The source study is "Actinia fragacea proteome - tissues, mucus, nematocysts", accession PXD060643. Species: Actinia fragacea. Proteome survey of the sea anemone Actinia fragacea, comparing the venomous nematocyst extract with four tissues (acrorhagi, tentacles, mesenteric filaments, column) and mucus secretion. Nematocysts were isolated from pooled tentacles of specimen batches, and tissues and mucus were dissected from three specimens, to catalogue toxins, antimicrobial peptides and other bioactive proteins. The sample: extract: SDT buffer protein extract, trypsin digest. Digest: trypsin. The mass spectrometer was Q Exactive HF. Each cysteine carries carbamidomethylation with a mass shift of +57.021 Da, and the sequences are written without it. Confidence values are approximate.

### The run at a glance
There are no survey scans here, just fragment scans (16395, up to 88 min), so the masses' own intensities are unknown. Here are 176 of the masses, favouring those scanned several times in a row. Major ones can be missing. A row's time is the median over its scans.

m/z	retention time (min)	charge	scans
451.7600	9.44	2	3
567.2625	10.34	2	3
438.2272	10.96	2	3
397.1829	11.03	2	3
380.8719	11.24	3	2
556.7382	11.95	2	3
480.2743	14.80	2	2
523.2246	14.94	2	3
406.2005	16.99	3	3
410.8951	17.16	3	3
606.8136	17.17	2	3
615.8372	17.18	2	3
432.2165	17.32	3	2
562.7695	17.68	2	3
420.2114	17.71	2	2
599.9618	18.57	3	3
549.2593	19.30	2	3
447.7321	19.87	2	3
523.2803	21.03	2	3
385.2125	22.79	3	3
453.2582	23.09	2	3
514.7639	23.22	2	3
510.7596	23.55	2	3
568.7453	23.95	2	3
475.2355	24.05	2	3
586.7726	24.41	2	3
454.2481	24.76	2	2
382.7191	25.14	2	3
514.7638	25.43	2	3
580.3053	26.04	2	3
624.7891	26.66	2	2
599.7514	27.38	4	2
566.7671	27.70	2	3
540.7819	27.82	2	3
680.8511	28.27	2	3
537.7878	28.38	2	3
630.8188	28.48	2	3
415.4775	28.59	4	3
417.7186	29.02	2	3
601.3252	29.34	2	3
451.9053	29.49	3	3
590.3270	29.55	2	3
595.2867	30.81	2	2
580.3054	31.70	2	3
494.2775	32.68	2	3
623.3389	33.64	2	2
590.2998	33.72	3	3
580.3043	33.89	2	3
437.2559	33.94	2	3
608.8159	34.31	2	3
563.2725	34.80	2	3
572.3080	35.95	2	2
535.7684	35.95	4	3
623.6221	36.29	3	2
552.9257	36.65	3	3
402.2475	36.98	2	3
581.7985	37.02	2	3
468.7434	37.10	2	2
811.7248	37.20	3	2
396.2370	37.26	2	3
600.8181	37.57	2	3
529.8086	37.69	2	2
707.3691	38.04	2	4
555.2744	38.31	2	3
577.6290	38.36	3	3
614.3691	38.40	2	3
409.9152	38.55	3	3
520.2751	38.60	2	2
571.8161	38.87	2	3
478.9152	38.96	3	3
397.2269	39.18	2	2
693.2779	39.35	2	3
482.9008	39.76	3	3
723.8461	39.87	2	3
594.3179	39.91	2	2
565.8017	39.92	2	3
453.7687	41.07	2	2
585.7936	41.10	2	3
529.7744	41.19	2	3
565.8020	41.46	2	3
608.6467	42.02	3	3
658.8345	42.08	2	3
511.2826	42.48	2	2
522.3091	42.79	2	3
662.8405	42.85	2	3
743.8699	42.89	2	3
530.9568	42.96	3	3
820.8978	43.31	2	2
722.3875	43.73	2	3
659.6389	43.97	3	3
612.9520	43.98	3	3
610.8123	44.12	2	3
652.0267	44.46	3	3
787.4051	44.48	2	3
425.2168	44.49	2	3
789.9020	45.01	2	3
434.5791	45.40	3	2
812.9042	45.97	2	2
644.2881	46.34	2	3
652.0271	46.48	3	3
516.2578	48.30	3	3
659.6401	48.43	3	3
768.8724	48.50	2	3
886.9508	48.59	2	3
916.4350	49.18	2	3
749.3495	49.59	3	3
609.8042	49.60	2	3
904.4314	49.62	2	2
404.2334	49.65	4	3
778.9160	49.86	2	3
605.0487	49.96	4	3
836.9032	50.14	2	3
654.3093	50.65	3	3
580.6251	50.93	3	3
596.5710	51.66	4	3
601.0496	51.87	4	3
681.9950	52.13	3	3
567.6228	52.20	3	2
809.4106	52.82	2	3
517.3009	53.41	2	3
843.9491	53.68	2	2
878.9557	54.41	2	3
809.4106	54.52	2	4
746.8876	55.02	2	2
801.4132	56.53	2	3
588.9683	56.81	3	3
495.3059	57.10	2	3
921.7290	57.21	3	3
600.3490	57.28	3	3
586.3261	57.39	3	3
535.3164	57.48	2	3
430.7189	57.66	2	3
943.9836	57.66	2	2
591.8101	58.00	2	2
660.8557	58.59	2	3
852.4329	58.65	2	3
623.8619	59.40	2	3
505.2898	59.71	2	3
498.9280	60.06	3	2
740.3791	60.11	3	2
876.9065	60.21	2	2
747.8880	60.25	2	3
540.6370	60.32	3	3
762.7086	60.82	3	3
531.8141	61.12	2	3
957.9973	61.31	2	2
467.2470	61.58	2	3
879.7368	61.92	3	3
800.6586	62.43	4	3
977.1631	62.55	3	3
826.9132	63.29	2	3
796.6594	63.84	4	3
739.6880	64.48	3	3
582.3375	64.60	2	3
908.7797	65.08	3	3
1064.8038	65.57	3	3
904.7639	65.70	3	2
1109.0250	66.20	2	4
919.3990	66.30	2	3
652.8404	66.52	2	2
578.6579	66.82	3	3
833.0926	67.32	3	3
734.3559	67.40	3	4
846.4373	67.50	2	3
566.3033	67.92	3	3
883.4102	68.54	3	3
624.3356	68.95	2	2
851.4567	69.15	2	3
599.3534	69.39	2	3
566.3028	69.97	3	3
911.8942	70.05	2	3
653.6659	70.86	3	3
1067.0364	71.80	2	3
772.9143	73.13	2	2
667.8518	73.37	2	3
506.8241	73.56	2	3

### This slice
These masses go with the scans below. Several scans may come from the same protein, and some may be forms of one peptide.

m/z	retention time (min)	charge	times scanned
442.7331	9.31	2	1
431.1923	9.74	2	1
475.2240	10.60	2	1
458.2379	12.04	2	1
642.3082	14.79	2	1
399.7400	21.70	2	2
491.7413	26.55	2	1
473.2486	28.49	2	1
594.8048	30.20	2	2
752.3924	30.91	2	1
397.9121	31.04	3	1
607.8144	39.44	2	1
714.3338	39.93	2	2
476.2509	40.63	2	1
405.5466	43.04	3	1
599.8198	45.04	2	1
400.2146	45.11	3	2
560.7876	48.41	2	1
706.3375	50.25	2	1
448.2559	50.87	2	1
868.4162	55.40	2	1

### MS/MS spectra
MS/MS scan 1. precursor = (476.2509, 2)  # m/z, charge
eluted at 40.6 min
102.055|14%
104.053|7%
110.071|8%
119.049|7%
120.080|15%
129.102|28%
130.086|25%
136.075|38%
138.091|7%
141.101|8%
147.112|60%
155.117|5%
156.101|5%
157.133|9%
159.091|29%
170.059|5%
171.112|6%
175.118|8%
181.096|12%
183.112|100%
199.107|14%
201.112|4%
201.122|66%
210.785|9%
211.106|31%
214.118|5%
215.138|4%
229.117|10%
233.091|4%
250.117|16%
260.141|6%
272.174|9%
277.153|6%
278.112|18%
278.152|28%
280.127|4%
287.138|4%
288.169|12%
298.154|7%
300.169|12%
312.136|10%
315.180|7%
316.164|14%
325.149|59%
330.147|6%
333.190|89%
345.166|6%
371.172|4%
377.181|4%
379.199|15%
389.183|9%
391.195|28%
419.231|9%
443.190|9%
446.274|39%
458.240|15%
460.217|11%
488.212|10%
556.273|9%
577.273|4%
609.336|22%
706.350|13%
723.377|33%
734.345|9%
Ions assigned: 147.112 y1 +K, 333.190 y2 +W, 446.274 y3 +L, 609.336 y4 +Y, 723.377 y5 +N, 229.117 b2 +EV, 129.102 y1-H2O, 130.086 y1-NH3, 315.180 y2-H2O, 316.164 y2-NH3, 706.350 y5-NH3, 211.106 b2-H2O, 325.149 b3-H2O, 488.212 b4-H2O, 102.055 a1, 201.122 a2, 214.118 internal VN, 250.117 internal NY-CO, 272.174 internal LW-CO, 277.153 internal YL, 278.112 internal NY, 300.169 internal LW, 377.181 internal VNY, 391.195 internal NYL, 577.273 internal NYLW, 136.075 imm Y, 159.091 imm W
What it could be:
  EVNYLWK (prob. 99%)
From: Metalloendopeptidase (LOC116294079, A0A6P8HM97, Actinia tenebrosa)

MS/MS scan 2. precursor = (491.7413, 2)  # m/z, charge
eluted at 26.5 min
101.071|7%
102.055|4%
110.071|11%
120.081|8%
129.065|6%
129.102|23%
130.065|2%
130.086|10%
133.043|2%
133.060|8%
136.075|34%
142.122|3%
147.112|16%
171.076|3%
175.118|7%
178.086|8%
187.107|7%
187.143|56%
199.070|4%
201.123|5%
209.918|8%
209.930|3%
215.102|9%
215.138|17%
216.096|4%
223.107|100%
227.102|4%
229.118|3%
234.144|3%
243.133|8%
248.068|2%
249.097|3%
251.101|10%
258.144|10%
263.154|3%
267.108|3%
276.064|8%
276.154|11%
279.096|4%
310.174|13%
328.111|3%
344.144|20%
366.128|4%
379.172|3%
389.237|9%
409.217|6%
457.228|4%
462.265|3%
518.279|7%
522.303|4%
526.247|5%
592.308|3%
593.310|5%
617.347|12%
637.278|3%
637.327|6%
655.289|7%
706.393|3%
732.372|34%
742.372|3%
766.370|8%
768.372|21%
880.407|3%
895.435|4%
Ions assigned: 175.118 y1 +R, 409.217 y3 +SF, 522.303 y4 +L, 637.327 y5 +D, 766.370 y6 +E, 880.407 y7 +N, 216.096 b2 +TN, 199.070 b2-NH3, 328.111 b3-NH3, 102.055 imm E, 120.081 imm F
What it could be:
  TNEDLSFR via the M+1 peak (prob. 90%)
From: Tyrosine-protein kinase (LOC116293579, A0A6P8HPA2, Actinia tenebrosa)

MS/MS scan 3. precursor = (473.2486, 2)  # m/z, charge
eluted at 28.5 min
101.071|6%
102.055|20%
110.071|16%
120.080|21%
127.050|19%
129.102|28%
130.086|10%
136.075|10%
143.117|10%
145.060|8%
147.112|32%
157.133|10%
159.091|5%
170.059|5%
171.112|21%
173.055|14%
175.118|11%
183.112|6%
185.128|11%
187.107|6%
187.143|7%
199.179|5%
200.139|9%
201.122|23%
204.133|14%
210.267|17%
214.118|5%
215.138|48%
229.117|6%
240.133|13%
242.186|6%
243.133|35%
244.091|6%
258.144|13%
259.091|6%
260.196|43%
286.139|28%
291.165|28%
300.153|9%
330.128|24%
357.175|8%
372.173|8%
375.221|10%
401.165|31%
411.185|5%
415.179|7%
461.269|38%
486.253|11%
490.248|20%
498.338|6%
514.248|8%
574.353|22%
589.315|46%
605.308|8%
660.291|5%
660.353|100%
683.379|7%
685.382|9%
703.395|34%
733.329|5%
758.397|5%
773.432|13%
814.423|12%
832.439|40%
Ions assigned: 147.112 y1 +K, 260.196 y2 +I, 375.221 y3 +D, 490.248 y4 +D, 589.315 y5 +V, 660.353 y6 +A, 773.432 y7 +I, 173.055 b2 +GD, 286.139 b3 +I, 357.175 b4 +A, 129.102 y1-H2O, 130.086 y1-NH3, 242.186 y2-H2O, 145.060 a2, 258.144 a3, 300.153 internal DIA, 330.128 internal VDD, 401.165 internal AVDD
What it could be:
  GDIAVDDIK (prob. 99%)
From: Metalloendopeptidase (LOC116294079, A0A6P8HM97, Actinia tenebrosa)

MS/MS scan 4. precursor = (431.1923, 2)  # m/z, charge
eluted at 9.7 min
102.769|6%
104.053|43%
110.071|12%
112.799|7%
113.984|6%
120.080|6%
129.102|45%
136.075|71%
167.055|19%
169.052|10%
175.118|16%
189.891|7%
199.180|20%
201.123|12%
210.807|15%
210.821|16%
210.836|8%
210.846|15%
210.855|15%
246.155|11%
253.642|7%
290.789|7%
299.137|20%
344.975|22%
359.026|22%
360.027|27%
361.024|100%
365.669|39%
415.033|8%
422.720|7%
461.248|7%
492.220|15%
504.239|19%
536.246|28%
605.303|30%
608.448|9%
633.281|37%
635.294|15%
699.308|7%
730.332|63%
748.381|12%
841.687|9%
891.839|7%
Ions assigned: 175.118 y1 +R, 246.155 y2 +A, 504.239 y4 +EE, 633.281 y5 +E, 730.332 y6 +P, 365.669 y6++, 104.053 imm M
What it could be:
  MPEEEAR (prob. 99%)
From: Hsp90 chaperone protein kinase-targeting subunit (LOC116294142, A0A6P8HY62, Actinia tenebrosa)

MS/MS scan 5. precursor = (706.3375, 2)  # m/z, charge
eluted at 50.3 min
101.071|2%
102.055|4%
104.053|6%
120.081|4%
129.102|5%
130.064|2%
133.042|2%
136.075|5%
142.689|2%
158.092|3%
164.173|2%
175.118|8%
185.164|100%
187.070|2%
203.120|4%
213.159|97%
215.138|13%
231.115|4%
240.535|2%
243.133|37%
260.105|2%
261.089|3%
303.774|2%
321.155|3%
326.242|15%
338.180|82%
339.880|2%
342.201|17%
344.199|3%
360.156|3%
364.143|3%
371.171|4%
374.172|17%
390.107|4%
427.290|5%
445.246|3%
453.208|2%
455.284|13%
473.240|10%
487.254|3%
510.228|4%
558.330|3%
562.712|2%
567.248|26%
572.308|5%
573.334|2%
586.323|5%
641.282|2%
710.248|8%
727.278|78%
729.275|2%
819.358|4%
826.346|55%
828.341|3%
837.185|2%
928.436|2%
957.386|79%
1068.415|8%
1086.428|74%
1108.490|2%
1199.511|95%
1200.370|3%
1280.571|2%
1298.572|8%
Ions assigned: 175.118 y1 +R, 338.180 y2 +Y, 453.208 y3 +D, 510.228 y4 +G, 567.248 y5 +G, 727.278 y6 +C, 364.143 y6++, 826.346 y7 +V, 957.386 y8 +M, 1086.428 y9 +E, 1199.511 y10 +L, 1298.572 y11 +V, 213.159 b2 +IV, 326.242 b3 +L, 455.284 b4 +E, 586.323 b5 +M, 158.092 y1-NH3, 321.155 y2-NH3, 710.248 y6-NH3, 1068.415 y9-H2O, 1280.571 y11-H2O, 641.282 y11-NH3++, 185.164 a2, 427.290 a4, 558.330 a5, 203.120 internal MV-CO, 215.138 internal LE-CO, 231.115 internal MV, 243.133 internal LE, 260.105 internal VC, 261.089 internal EM, 342.201 internal VLE, 360.156 internal EMV, 374.172 internal LEM, 390.107 internal CGGD, 473.240 internal VLEM, 102.055 imm E, 104.053 imm M, 133.042 imm C(cam), 136.075 imm Y
What it could be:
  IVLEMVCGGDYR (prob. 99%)
From: Metalloendopeptidase (LOC116294079, A0A6P8HM97, Actinia tenebrosa)

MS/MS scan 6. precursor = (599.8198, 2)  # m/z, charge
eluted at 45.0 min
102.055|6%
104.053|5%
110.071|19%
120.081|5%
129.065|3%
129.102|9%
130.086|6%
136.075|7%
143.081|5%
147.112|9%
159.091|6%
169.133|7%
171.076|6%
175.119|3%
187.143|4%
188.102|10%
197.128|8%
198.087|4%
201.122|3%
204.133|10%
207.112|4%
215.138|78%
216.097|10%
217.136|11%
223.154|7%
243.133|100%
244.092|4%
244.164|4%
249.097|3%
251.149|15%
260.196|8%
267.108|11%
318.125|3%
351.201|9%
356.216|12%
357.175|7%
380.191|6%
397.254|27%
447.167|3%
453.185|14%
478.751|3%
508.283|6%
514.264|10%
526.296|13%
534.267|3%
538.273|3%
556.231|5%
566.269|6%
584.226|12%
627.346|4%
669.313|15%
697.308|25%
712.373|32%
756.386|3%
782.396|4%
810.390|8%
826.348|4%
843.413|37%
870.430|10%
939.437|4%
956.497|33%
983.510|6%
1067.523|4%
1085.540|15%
Ions assigned: 147.112 y1 +K, 260.196 y2 +I, 397.254 y3 +H, 526.296 y4 +E, 712.373 y5 +W, 843.413 y6 +M, 956.497 y7 +I, 478.751 y7++, 1085.540 y8 +E, 243.133 b2 +IE, 356.216 b3 +I, 939.437 b7, 129.102 y1-H2O, 130.086 y1-NH3, 508.283 y4-H2O, 1067.523 y8-H2O, 534.267 y8-H2O++, 215.138 a2, 223.154 internal HI-CO, 249.097 internal EH-H2O, 251.149 internal HI, 267.108 internal EH, 318.125 internal MW, 380.191 internal EHI, 447.167 internal MWE, 453.185 internal WEH, 566.269 internal WEHI, 584.226 internal MWEH, 102.055 imm E, 104.053 imm M, 110.071 imm H, 159.091 imm W
What it could be:
  IEIMWEHIK (prob. 99%)
From: Metalloendopeptidase (LOC116294079, A0A6P8HM97, Actinia tenebrosa)

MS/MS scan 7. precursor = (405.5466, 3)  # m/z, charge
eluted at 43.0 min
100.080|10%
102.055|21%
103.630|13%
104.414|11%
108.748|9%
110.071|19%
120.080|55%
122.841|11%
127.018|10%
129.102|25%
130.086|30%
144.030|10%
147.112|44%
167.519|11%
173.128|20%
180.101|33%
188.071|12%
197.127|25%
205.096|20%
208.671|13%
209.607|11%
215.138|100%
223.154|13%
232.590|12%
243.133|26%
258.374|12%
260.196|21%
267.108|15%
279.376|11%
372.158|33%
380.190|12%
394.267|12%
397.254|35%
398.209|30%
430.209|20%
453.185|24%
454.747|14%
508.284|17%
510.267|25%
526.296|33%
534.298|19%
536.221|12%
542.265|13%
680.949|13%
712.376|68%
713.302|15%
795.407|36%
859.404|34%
Relative to scan 6, this peptide measures about 15.99 Da heavier. Shared peaks include that scan's b2, y1, y2, y3, y4 and y5. Moved by the same mass: scan 6's y6 to 859.404.
Ions assigned: 147.112 y1 +K, 260.196 y2 +I, 397.254 y3 +H, 526.296 y4 +E, 712.376 y5 +W, 859.404 y6 +M[Oxidation], 430.209 y6++, 243.133 b2 +IE, 129.102 y1-H2O, 130.086 y1-NH3, 508.284 y4-H2O, 795.407 y6-CH4SO, 398.209 y6-CH4SO++, 542.265 y8-H2O++, 215.138 a2, 267.108 internal EH, 380.190 internal EHI, 453.185 internal WEH, 102.055 imm E, 110.071 imm H
What it could be:
  IEIM[Oxidation]WEHIK (prob. 99%)
From: Metalloendopeptidase (LOC116294079, A0A6P8HM97, Actinia tenebrosa)

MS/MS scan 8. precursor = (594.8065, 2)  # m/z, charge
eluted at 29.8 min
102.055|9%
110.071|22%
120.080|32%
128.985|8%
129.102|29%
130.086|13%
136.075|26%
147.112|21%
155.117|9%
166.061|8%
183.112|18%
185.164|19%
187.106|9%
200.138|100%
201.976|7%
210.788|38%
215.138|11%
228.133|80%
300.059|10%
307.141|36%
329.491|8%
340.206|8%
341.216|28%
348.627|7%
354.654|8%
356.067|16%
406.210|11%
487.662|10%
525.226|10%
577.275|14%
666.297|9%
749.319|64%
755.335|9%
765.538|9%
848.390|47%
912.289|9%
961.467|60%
Ions assigned: 147.112 y1 +K, 307.141 y2 +C, 406.210 y3 +V, 577.275 y5 +GN, 749.319 y7 +GD, 848.390 y8 +V, 961.467 y9 +L, 228.133 b2 +NI, 341.216 b3 +L, 129.102 y1-H2O, 130.086 y1-NH3, 200.138 a2
What it could be:
  NILVGDGNVCK (prob. 99%)
From: Tyrosine-protein kinase (LOC116293579, A0A6P8HPA2, Actinia tenebrosa)

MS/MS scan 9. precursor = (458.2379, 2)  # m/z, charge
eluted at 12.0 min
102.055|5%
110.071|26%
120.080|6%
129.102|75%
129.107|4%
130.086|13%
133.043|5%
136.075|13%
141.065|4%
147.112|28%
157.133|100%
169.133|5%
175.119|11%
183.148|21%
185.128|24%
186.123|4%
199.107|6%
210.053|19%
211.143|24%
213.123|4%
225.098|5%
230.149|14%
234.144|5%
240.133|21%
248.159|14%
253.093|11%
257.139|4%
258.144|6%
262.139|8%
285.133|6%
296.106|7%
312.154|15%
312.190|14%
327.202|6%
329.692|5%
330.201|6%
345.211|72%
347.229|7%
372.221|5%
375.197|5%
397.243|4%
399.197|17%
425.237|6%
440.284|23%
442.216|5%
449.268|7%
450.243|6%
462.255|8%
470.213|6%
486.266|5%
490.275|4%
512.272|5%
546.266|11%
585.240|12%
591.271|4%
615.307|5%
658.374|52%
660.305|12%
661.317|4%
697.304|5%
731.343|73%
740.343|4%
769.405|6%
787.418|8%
Ions assigned: 147.112 y1 +K, 262.139 y2 +D, 399.197 y3 +H, 546.266 y4 +F, 660.305 y5 +N, 731.343 y6 +A, 185.128 b2 +AI, 129.102 y1-H2O, 130.086 y1-NH3, 157.133 a2, 470.213 internal ANFH, 110.071 imm H, 120.080 imm F
What it could be:
  AIANFHDK (prob. 99%)
From: Metalloendopeptidase (LOC116294079, A0A6P8HM97, Actinia tenebrosa)
Likely also present: KEPVDLSK (2+, m/z 458.26): 234.144 y2, 258.144 b2, 347.229 y3, 462.255 y4, 658.374 y6, 769.405 b7, 787.418 y7

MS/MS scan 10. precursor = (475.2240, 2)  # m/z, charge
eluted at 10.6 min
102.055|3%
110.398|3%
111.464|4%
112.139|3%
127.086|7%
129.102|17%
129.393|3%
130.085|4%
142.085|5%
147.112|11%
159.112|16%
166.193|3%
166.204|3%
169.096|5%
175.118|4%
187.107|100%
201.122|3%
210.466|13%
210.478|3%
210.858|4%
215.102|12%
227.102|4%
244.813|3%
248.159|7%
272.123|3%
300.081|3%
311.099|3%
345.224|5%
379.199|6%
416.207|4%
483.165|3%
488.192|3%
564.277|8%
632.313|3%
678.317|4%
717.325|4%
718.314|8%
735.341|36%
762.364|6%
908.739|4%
Ions assigned: 147.112 y1 +K, 248.159 y2 +T, 379.199 y3 +M, 564.277 y5 +GQ, 678.317 y6 +N, 735.341 y7 +G, 215.102 b2 +DV, 272.123 b3 +G, 129.102 y1-H2O, 130.085 y1-NH3, 717.325 y7-H2O, 718.314 y7-NH3, 187.107 a2
What it could be:
  DVGNGQMTK (prob. 99%)
From: Metalloendopeptidase (LOC116294079, A0A6P8HM97, Actinia tenebrosa)

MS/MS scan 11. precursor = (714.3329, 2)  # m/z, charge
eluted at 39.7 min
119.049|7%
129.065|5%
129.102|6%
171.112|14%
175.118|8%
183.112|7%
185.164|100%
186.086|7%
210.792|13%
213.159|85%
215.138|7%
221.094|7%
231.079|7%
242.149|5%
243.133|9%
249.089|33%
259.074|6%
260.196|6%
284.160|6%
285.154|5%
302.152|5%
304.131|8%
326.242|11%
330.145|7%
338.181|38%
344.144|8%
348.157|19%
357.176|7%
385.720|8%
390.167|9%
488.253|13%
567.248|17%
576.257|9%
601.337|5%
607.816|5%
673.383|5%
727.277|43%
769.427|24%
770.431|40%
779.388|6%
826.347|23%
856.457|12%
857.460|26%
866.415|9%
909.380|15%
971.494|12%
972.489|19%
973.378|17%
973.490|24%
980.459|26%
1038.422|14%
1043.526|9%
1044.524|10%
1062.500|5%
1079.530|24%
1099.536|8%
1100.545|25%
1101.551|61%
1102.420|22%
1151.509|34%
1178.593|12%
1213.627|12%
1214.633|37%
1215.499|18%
Against scan 5, the neutral mass is about 15.99 Da heavier. The peaks in common include that scan's b2, b3, y1, y2, y5, y6 and y7. Shifted by that mass: scan 5's y8 to 973.378, y9 to 1102.420, y10 to 1215.499.
Ions assigned: 175.118 y1 +R, 338.181 y2 +Y, 567.248 y5 +GGD, 727.277 y6 +C, 826.347 y7 +V, 973.378 y8 +M[Oxidation], 1102.420 y9 +E, 1215.499 y10 +L, 213.159 b2 +IV, 326.242 b3 +L, 909.380 y8-CH4SO, 1038.422 y9-CH4SO, 1151.509 y10-CH4SO, 185.164 a2, 390.167 internal LEM[Oxidation]
What it could be:
  IVLEM[Oxidation]VCGGDYR (prob. 90%)
From: Metalloendopeptidase (LOC116294079, A0A6P8HM97, Actinia tenebrosa)
Likely also present: LVLGADSPAIAQNR (2+, m/z 712.90): 488.253 y4, 601.337 y5, 769.427 y7, 856.457 y8, 1099.536 y11

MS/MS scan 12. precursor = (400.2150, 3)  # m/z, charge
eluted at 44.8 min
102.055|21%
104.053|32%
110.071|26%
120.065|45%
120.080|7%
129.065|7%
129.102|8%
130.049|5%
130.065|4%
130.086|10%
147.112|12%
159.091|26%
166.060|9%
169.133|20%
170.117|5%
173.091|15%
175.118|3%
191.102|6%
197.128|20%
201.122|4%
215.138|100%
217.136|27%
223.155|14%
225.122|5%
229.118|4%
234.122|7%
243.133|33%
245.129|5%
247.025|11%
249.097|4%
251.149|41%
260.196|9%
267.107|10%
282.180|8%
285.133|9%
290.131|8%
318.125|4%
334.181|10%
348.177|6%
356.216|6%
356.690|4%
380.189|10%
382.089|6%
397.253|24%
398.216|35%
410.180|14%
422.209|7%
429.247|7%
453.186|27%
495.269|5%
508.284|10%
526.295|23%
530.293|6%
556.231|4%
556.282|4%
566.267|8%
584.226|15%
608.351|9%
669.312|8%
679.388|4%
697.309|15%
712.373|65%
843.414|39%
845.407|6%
Same neutral mass as scan 6, in a different charge state and at about the same time. The peaks in common include scan 6's b2, b3, y1, y2, y3, y4, y5 and y6.
Ions assigned: 147.112 y1 +K, 260.196 y2 +I, 397.253 y3 +H, 526.295 y4 +E, 712.373 y5 +W, 356.690 y5++, 843.414 y6 +M, 422.209 y6++, 243.133 b2 +IE, 356.216 b3 +I, 129.102 y1-H2O, 130.086 y1-NH3, 508.284 y4-H2O, 348.177 y5-NH3++, 225.122 b2-H2O, 215.138 a2, 217.136 internal IM-CO, 223.155 internal HI-CO, 245.129 internal IM, 249.097 internal EH-H2O, 251.149 internal HI, 267.107 internal EH, 290.131 internal MW-CO, 318.125 internal MW, 380.189 internal EHI, 453.186 internal WEH, 566.267 internal WEHI, 584.226 internal MWEH, 102.055 imm E, 104.053 imm M, 110.071 imm H, 159.091 imm W
What it could be:
  IEIMWEHIK (prob. 99%)
From: Metalloendopeptidase (LOC116294079, A0A6P8HM97, Actinia tenebrosa)

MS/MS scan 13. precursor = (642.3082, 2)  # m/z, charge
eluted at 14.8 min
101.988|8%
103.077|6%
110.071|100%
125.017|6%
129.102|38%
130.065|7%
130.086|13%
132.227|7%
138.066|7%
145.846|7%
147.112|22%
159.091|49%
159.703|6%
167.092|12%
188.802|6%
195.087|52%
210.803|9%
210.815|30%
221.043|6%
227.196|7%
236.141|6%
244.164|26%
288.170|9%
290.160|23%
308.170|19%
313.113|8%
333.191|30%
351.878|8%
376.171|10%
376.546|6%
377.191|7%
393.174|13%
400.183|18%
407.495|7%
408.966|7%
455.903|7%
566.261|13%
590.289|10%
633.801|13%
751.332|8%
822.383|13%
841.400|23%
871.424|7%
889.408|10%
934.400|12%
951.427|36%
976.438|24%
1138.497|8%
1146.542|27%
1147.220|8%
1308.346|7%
Ions assigned: 147.112 y1 +K, 333.191 y2 +W, 590.289 y5 +GAE, 889.408 y8 +GNQ, 976.438 y9 +S, 1146.542 y11 +GI, 195.087 b2 +HG, 308.170 b3 +I, 566.261 b6 +SGN, 751.332 b8 +QG, 376.171 b8++, 822.383 b9 +A, 951.427 b10 +E, 129.102 y1-H2O, 130.086 y1-NH3, 290.160 b3-H2O, 377.191 b4-H2O, 934.400 b10-NH3, 167.092 a2, 633.801 precursor-NH3++, 110.071 imm H, 159.091 imm W
What it could be:
  HGISGNQGAEWK (prob. 99%)
From: Metalloendopeptidase (LOC116294079, A0A6P8HM97, Actinia tenebrosa)

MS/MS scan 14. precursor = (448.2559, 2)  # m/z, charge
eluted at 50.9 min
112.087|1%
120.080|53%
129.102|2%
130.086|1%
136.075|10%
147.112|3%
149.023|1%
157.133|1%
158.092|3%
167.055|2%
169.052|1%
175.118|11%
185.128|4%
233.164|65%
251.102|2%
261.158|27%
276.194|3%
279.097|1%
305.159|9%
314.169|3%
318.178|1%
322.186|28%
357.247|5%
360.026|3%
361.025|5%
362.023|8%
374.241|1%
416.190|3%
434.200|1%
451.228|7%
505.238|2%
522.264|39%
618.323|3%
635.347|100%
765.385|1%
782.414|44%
Ions assigned: 175.118 y1 +R, 322.186 y2 +F, 451.228 y3 +E, 522.264 y4 +A, 635.347 y5 +L, 318.178 y5++, 782.414 y6 +F, 261.158 b2 +IF, 374.241 b3 +L, 158.092 y1-NH3, 305.159 y2-NH3, 434.200 y3-NH3, 505.238 y4-NH3, 618.323 y5-NH3, 765.385 y6-NH3, 233.164 a2, 157.133 internal LA-CO, 185.128 internal LA, 314.169 internal LAE, 112.087 imm R-NH3, 120.080 imm F
What it could be:
  IFLAEFR (prob. 99%)
From: High mobility group protein B1-like isoform X1 (LOC116287348, A0A6P8HBL0, Actinia tenebrosa)

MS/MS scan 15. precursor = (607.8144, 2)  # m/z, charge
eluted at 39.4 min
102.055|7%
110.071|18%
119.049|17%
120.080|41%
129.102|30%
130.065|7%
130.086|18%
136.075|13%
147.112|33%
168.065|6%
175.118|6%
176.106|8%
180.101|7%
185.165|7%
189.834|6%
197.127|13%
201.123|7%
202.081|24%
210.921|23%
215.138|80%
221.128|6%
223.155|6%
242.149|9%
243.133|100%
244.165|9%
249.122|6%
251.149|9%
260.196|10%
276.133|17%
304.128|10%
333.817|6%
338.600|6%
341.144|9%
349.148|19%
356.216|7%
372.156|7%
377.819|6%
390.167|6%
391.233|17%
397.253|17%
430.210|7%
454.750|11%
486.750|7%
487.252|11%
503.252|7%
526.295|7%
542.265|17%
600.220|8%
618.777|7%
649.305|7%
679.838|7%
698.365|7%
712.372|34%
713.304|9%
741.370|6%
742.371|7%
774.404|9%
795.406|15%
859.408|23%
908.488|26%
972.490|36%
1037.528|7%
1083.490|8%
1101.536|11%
The same neutral mass as scan 7, at another charge, but 4 min earlier. The peaks in common include scan 7's b2, y1, y2, y3, y4, y5, y6 and y6++.
Ions assigned: 147.112 y1 +K, 260.196 y2 +I, 397.253 y3 +H, 526.295 y4 +E, 712.372 y5 +W, 859.408 y6 +M[Oxidation], 430.210 y6++, 972.490 y7 +I, 486.750 y7++, 1101.536 y8 +E, 243.133 b2 +IE, 356.216 b3 +I, 503.252 b4 +M[Oxidation], 129.102 y1-H2O, 130.086 y1-NH3, 795.406 y6-CH4SO, 908.488 y7-CH4SO, 454.750 y7-CH4SO++, 542.265 y8-H2O++, 215.138 a2, 223.155 internal HI-CO, 251.149 internal HI, 372.156 internal EIM[Oxidation]-H2O, 390.167 internal EIM[Oxidation], 600.220 internal M[Oxidation]WEH, 102.055 imm E, 110.071 imm H
What it could be:
  IEIM[Oxidation]WEHIK (prob. 99%)
From: Metalloendopeptidase (LOC116294079, A0A6P8HM97, Actinia tenebrosa)

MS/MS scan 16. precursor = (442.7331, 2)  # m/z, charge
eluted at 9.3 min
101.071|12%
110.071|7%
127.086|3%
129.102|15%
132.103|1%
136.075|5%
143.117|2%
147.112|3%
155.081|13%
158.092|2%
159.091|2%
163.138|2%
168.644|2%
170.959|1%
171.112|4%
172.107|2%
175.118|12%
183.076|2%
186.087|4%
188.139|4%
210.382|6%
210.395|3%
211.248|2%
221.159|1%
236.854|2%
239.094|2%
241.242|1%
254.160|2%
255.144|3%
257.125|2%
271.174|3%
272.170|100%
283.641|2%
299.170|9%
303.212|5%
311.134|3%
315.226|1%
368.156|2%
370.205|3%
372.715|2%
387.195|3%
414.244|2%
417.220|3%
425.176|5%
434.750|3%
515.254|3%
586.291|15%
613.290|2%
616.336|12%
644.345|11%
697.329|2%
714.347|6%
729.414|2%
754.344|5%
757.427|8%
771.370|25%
Ions assigned: 175.118 y1 +R, 272.170 y2 +P, 387.195 y3 +D, 515.254 y4 +Q, 586.291 y5 +A, 714.347 y6 +Q, 771.370 y7 +G, 171.112 b2 +IG, 299.170 b3 +Q, 370.205 b4 +A, 613.290 b6 +QD, 158.092 y1-NH3, 254.160 y2-H2O, 255.144 y2-NH3, 754.344 y7-NH3, 143.117 a2, 271.174 a3, 186.087 internal GQ, 257.125 internal GQA, 101.071 imm Q
What it could be:
  IGQAQDPR (prob. 99%)
From: Metalloendopeptidase (LOC116294079, A0A6P8HM97, Actinia tenebrosa)

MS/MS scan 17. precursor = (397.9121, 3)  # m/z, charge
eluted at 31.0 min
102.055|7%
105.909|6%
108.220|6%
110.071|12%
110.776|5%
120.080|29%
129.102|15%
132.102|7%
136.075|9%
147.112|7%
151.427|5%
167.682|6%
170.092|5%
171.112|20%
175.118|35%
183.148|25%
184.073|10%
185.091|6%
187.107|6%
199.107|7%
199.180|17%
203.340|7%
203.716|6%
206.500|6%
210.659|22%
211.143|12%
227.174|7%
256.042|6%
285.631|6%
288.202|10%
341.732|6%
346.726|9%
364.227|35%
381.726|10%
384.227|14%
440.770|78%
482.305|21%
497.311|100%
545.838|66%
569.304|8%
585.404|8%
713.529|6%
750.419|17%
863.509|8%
Ions assigned: 175.118 y1 +R, 288.202 y2 +L, 482.305 y4 +PP, 384.227 y6++ +ER, 440.770 y7++ +L, 497.311 y8++ +L, 545.838 y9++ +P, 364.227 y9+++, 199.107 b2 +TP, 750.419 y6-NH3, 863.509 y7-NH3, 171.112 a2, 183.148 internal PL-CO, 199.180 internal LL-CO, 211.143 internal PL, 227.174 internal LL, 102.055 imm E
What it could be:
  TPLLERPPLR (prob. 99%)
From: Uncharacterized protein LOC116288380 (LOC116288380, A0A6P8H6A4, Actinia tenebrosa)

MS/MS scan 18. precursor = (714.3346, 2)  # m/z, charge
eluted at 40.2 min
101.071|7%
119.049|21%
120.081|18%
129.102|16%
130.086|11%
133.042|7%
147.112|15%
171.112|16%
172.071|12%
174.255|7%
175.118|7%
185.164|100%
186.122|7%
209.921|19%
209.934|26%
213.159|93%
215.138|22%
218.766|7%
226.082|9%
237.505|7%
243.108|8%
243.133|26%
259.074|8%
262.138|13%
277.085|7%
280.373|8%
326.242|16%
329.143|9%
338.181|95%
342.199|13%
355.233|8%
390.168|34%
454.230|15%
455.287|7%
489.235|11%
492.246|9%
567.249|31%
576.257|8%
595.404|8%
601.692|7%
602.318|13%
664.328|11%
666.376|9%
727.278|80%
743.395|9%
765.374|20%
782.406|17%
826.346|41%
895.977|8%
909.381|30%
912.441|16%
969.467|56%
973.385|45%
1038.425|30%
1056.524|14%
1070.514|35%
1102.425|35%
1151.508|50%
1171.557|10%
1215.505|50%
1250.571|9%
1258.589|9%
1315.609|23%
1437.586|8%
Same precursor as scan 11. Shared peaks include that scan's y1, y2, y5, y6, y7, y8, y9 and y10.
Ions assigned: 175.118 y1 +R, 338.181 y2 +Y, 567.249 y5 +GGD, 727.278 y6 +C, 826.346 y7 +V, 973.385 y8 +M[Oxidation], 1102.425 y9 +E, 1215.505 y10 +L, 213.159 b2 +IV, 326.242 b3 +L, 455.287 b4 +E, 602.318 b5 +M[Oxidation], 909.381 y8-CH4SO, 1038.425 y9-CH4SO, 1151.508 y10-CH4SO, 1250.571 y11-CH4SO, 185.164 a2, 215.138 internal LE-CO, 243.133 internal LE, 259.074 internal EM[Oxidation]-H2O, 277.085 internal EM[Oxidation], 342.199 internal VLE, 390.168 internal LEM[Oxidation], 489.235 internal VLEM[Oxidation], 133.042 imm C(cam)
What it could be:
  IVLEM[Oxidation]VCGGDYR (prob. 99%)
From: Metalloendopeptidase (LOC116294079, A0A6P8HM97, Actinia tenebrosa)

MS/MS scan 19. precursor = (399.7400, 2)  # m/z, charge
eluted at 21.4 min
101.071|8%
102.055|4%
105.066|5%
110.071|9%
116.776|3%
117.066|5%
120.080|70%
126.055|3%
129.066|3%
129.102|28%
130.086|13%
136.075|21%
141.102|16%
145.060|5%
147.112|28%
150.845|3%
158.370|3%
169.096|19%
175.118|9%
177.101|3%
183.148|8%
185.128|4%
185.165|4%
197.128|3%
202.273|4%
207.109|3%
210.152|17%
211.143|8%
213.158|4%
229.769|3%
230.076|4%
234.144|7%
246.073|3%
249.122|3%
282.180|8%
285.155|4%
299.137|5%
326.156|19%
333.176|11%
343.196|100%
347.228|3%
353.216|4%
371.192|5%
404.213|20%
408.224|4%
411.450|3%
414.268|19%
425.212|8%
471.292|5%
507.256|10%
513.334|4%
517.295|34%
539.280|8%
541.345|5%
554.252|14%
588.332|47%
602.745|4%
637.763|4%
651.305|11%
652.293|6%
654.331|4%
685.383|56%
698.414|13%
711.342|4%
Ions assigned: 147.112 y1 +K, 333.176 y3 +GE, 404.213 y4 +A, 517.295 y5 +L, 588.332 y6 +A, 685.383 y7 +P, 343.196 y7++, 211.143 b2 +IP, 282.180 b3 +A, 129.102 y1-H2O, 130.086 y1-NH3, 183.148 a2, 101.071 internal AG-CO, 129.066 internal AG, 141.102 internal PA-CO, 169.096 internal PA, 185.128 internal AL, 353.216 internal PALA, 371.192 internal LAGE, 539.280 internal PALAGE, 102.055 imm E
What it could be:
  IPALAGEK (prob. 99%)
From: High mobility group protein B1-like isoform X1 (LOC116287348, A0A6P8HBL0, Actinia tenebrosa)

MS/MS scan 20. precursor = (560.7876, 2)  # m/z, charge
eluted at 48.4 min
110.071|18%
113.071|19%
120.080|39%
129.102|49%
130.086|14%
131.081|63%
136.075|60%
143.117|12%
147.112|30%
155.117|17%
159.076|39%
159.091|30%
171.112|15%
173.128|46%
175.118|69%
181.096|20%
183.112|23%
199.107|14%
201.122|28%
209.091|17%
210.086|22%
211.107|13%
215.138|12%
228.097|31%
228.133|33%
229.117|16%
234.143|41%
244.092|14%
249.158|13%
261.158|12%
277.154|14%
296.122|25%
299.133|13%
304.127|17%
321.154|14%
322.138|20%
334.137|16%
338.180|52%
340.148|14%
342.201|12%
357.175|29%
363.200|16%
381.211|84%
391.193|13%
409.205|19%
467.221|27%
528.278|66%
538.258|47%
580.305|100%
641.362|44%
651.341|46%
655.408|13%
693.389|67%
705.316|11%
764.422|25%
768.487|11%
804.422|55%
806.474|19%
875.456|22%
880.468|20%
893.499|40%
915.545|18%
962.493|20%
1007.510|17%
Ions assigned: 147.112 y1 +K, 234.143 y2 +S, 381.211 y3 +F, 528.278 y4 +F, 641.362 y5 +I, 804.422 y6 +Y, 875.456 y7 +A, 962.493 y8 +S, 159.076 b2 +AS, 129.102 y1-H2O, 130.086 y1-NH3, 363.200 y3-H2O, 228.097 b3-H2O, 299.133 b4-H2O, 131.081 a2, 304.127 internal SAY-H2O, 322.138 internal SAY, 120.080 imm F, 136.075 imm Y
What it could be:
  ASSAYIFFSK (prob. 99%)
From: High mobility group protein B1-like isoform X1 (LOC116287348, A0A6P8HBL0, Actinia tenebrosa)

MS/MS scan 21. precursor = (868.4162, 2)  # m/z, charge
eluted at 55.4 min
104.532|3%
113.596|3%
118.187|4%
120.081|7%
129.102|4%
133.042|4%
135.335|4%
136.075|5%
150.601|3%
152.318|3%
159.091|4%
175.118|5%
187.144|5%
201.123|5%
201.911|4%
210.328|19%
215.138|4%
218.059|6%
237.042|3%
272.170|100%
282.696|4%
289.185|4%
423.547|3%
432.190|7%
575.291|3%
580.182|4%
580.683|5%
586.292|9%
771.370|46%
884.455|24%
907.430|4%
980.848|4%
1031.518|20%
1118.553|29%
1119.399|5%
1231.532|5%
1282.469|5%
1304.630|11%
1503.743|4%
Relative to scan 16, this peptide measures about 851.37 Da heavier. The peaks in common include that scan's y1, y2, y5 and y7.
Ions assigned: 175.118 y1 +R, 272.170 y2 +P, 586.292 y5 +AQD, 771.370 y7 +GQ, 884.455 y8 +I, 1031.518 y9 +F, 1118.553 y10 +S, 1304.630 y11 +W, 215.138 b2 +LT, 432.190 b4 +GC, 187.144 a2, 218.059 internal GC, 120.081 imm F, 133.042 imm C(cam), 159.091 imm W
What it could be:
  LTGCWSFIGQAQDPR (prob. 99%)
From: Metalloendopeptidase (LOC116294079, A0A6P8HM97, Actinia tenebrosa)

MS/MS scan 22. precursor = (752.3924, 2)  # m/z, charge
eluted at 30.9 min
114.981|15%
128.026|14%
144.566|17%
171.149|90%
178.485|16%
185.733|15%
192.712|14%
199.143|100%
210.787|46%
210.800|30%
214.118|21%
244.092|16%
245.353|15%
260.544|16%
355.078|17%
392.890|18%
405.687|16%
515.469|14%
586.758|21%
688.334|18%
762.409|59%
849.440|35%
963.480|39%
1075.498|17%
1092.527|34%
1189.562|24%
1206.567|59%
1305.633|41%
Ions assigned: 762.409 y6, 849.440 y7 +S, 963.480 y8 +N, 1092.527 y9 +E, 1206.567 y10 +N, 1305.633 y11 +V, 199.143 b2 +VV, 1075.498 y9-NH3, 171.149 a2, 214.118 internal VN, 244.092 internal NE
What it could be:
  VVVNENSPYQNIK (prob. 99%)
From: Spermine synthase-like (LOC116303166, A0A6P8INA0, Actinia tenebrosa)

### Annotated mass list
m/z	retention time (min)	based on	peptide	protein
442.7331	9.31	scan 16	IGQAQDPR	Metalloendopeptidase (A0A6P8HM97)
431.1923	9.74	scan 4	MPEEEAR	Hsp90 chaperone protein kinase-targeting subunit (A0A6P8HY62)
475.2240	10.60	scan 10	DVGNGQMTK	Metalloendopeptidase (A0A6P8HM97)
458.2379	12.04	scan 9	AIANFHDK	Metalloendopeptidase (A0A6P8HM97)
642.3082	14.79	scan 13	HGISGNQGAEWK	Metalloendopeptidase (A0A6P8HM97)
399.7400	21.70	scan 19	IPALAGEK	High mobility group protein B1-like isoform X1 (A0A6P8HBL0)
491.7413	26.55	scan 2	TNEDLSFR via the M+1 peak	Tyrosine-protein kinase (A0A6P8HPA2)
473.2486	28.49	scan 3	GDIAVDDIK	Metalloendopeptidase (A0A6P8HM97)
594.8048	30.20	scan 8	NILVGDGNVCK	Tyrosine-protein kinase (A0A6P8HPA2)
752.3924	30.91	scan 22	VVVNENSPYQNIK	Spermine synthase-like (A0A6P8INA0)
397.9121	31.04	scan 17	TPLLERPPLR	Uncharacterized protein LOC116288380 (A0A6P8H6A4)
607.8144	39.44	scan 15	IEIM[Oxidation]WEHIK	Metalloendopeptidase (A0A6P8HM97)
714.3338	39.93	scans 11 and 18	IVLEM[Oxidation]VCGGDYR	Metalloendopeptidase (A0A6P8HM97)
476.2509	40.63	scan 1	EVNYLWK	Metalloendopeptidase (A0A6P8HM97)
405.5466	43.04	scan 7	IEIM[Oxidation]WEHIK	Metalloendopeptidase (A0A6P8HM97)
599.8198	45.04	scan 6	IEIMWEHIK	Metalloendopeptidase (A0A6P8HM97)
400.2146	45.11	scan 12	IEIMWEHIK	Metalloendopeptidase (A0A6P8HM97)
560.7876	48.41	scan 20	ASSAYIFFSK	High mobility group protein B1-like isoform X1 (A0A6P8HBL0)
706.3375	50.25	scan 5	IVLEMVCGGDYR	Metalloendopeptidase (A0A6P8HM97)
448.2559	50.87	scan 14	IFLAEFR	High mobility group protein B1-like isoform X1 (A0A6P8HBL0)
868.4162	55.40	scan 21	LTGCWSFIGQAQDPR	Metalloendopeptidase (A0A6P8HM97)

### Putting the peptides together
- Scans 1, 3, 5, 6, 7, 9, 10, 11, 12, 13, 15, 16, 18 and 21: 9 peptides of Metalloendopeptidase (LOC116294079, A0A6P8HM97, Actinia tenebrosa). These scans cover residues 83-89, 111-118, 138-152, 192-200, 496-504, 506-517 and 531-551 of its 558 residues.
- Scans 2 and 8: 2 peptides of Tyrosine-protein kinase (LOC116293579, A0A6P8HPA2, Actinia tenebrosa). These scans cover residues 92-99 and 386-396 of its 527 residues.
- Scans 14, 19 and 20: 3 peptides of High mobility group protein B1-like isoform X1 (LOC116287348, A0A6P8HBL0, Actinia tenebrosa). These scans cover residues 66-75, 154-160 and 174-181 of its 258 residues.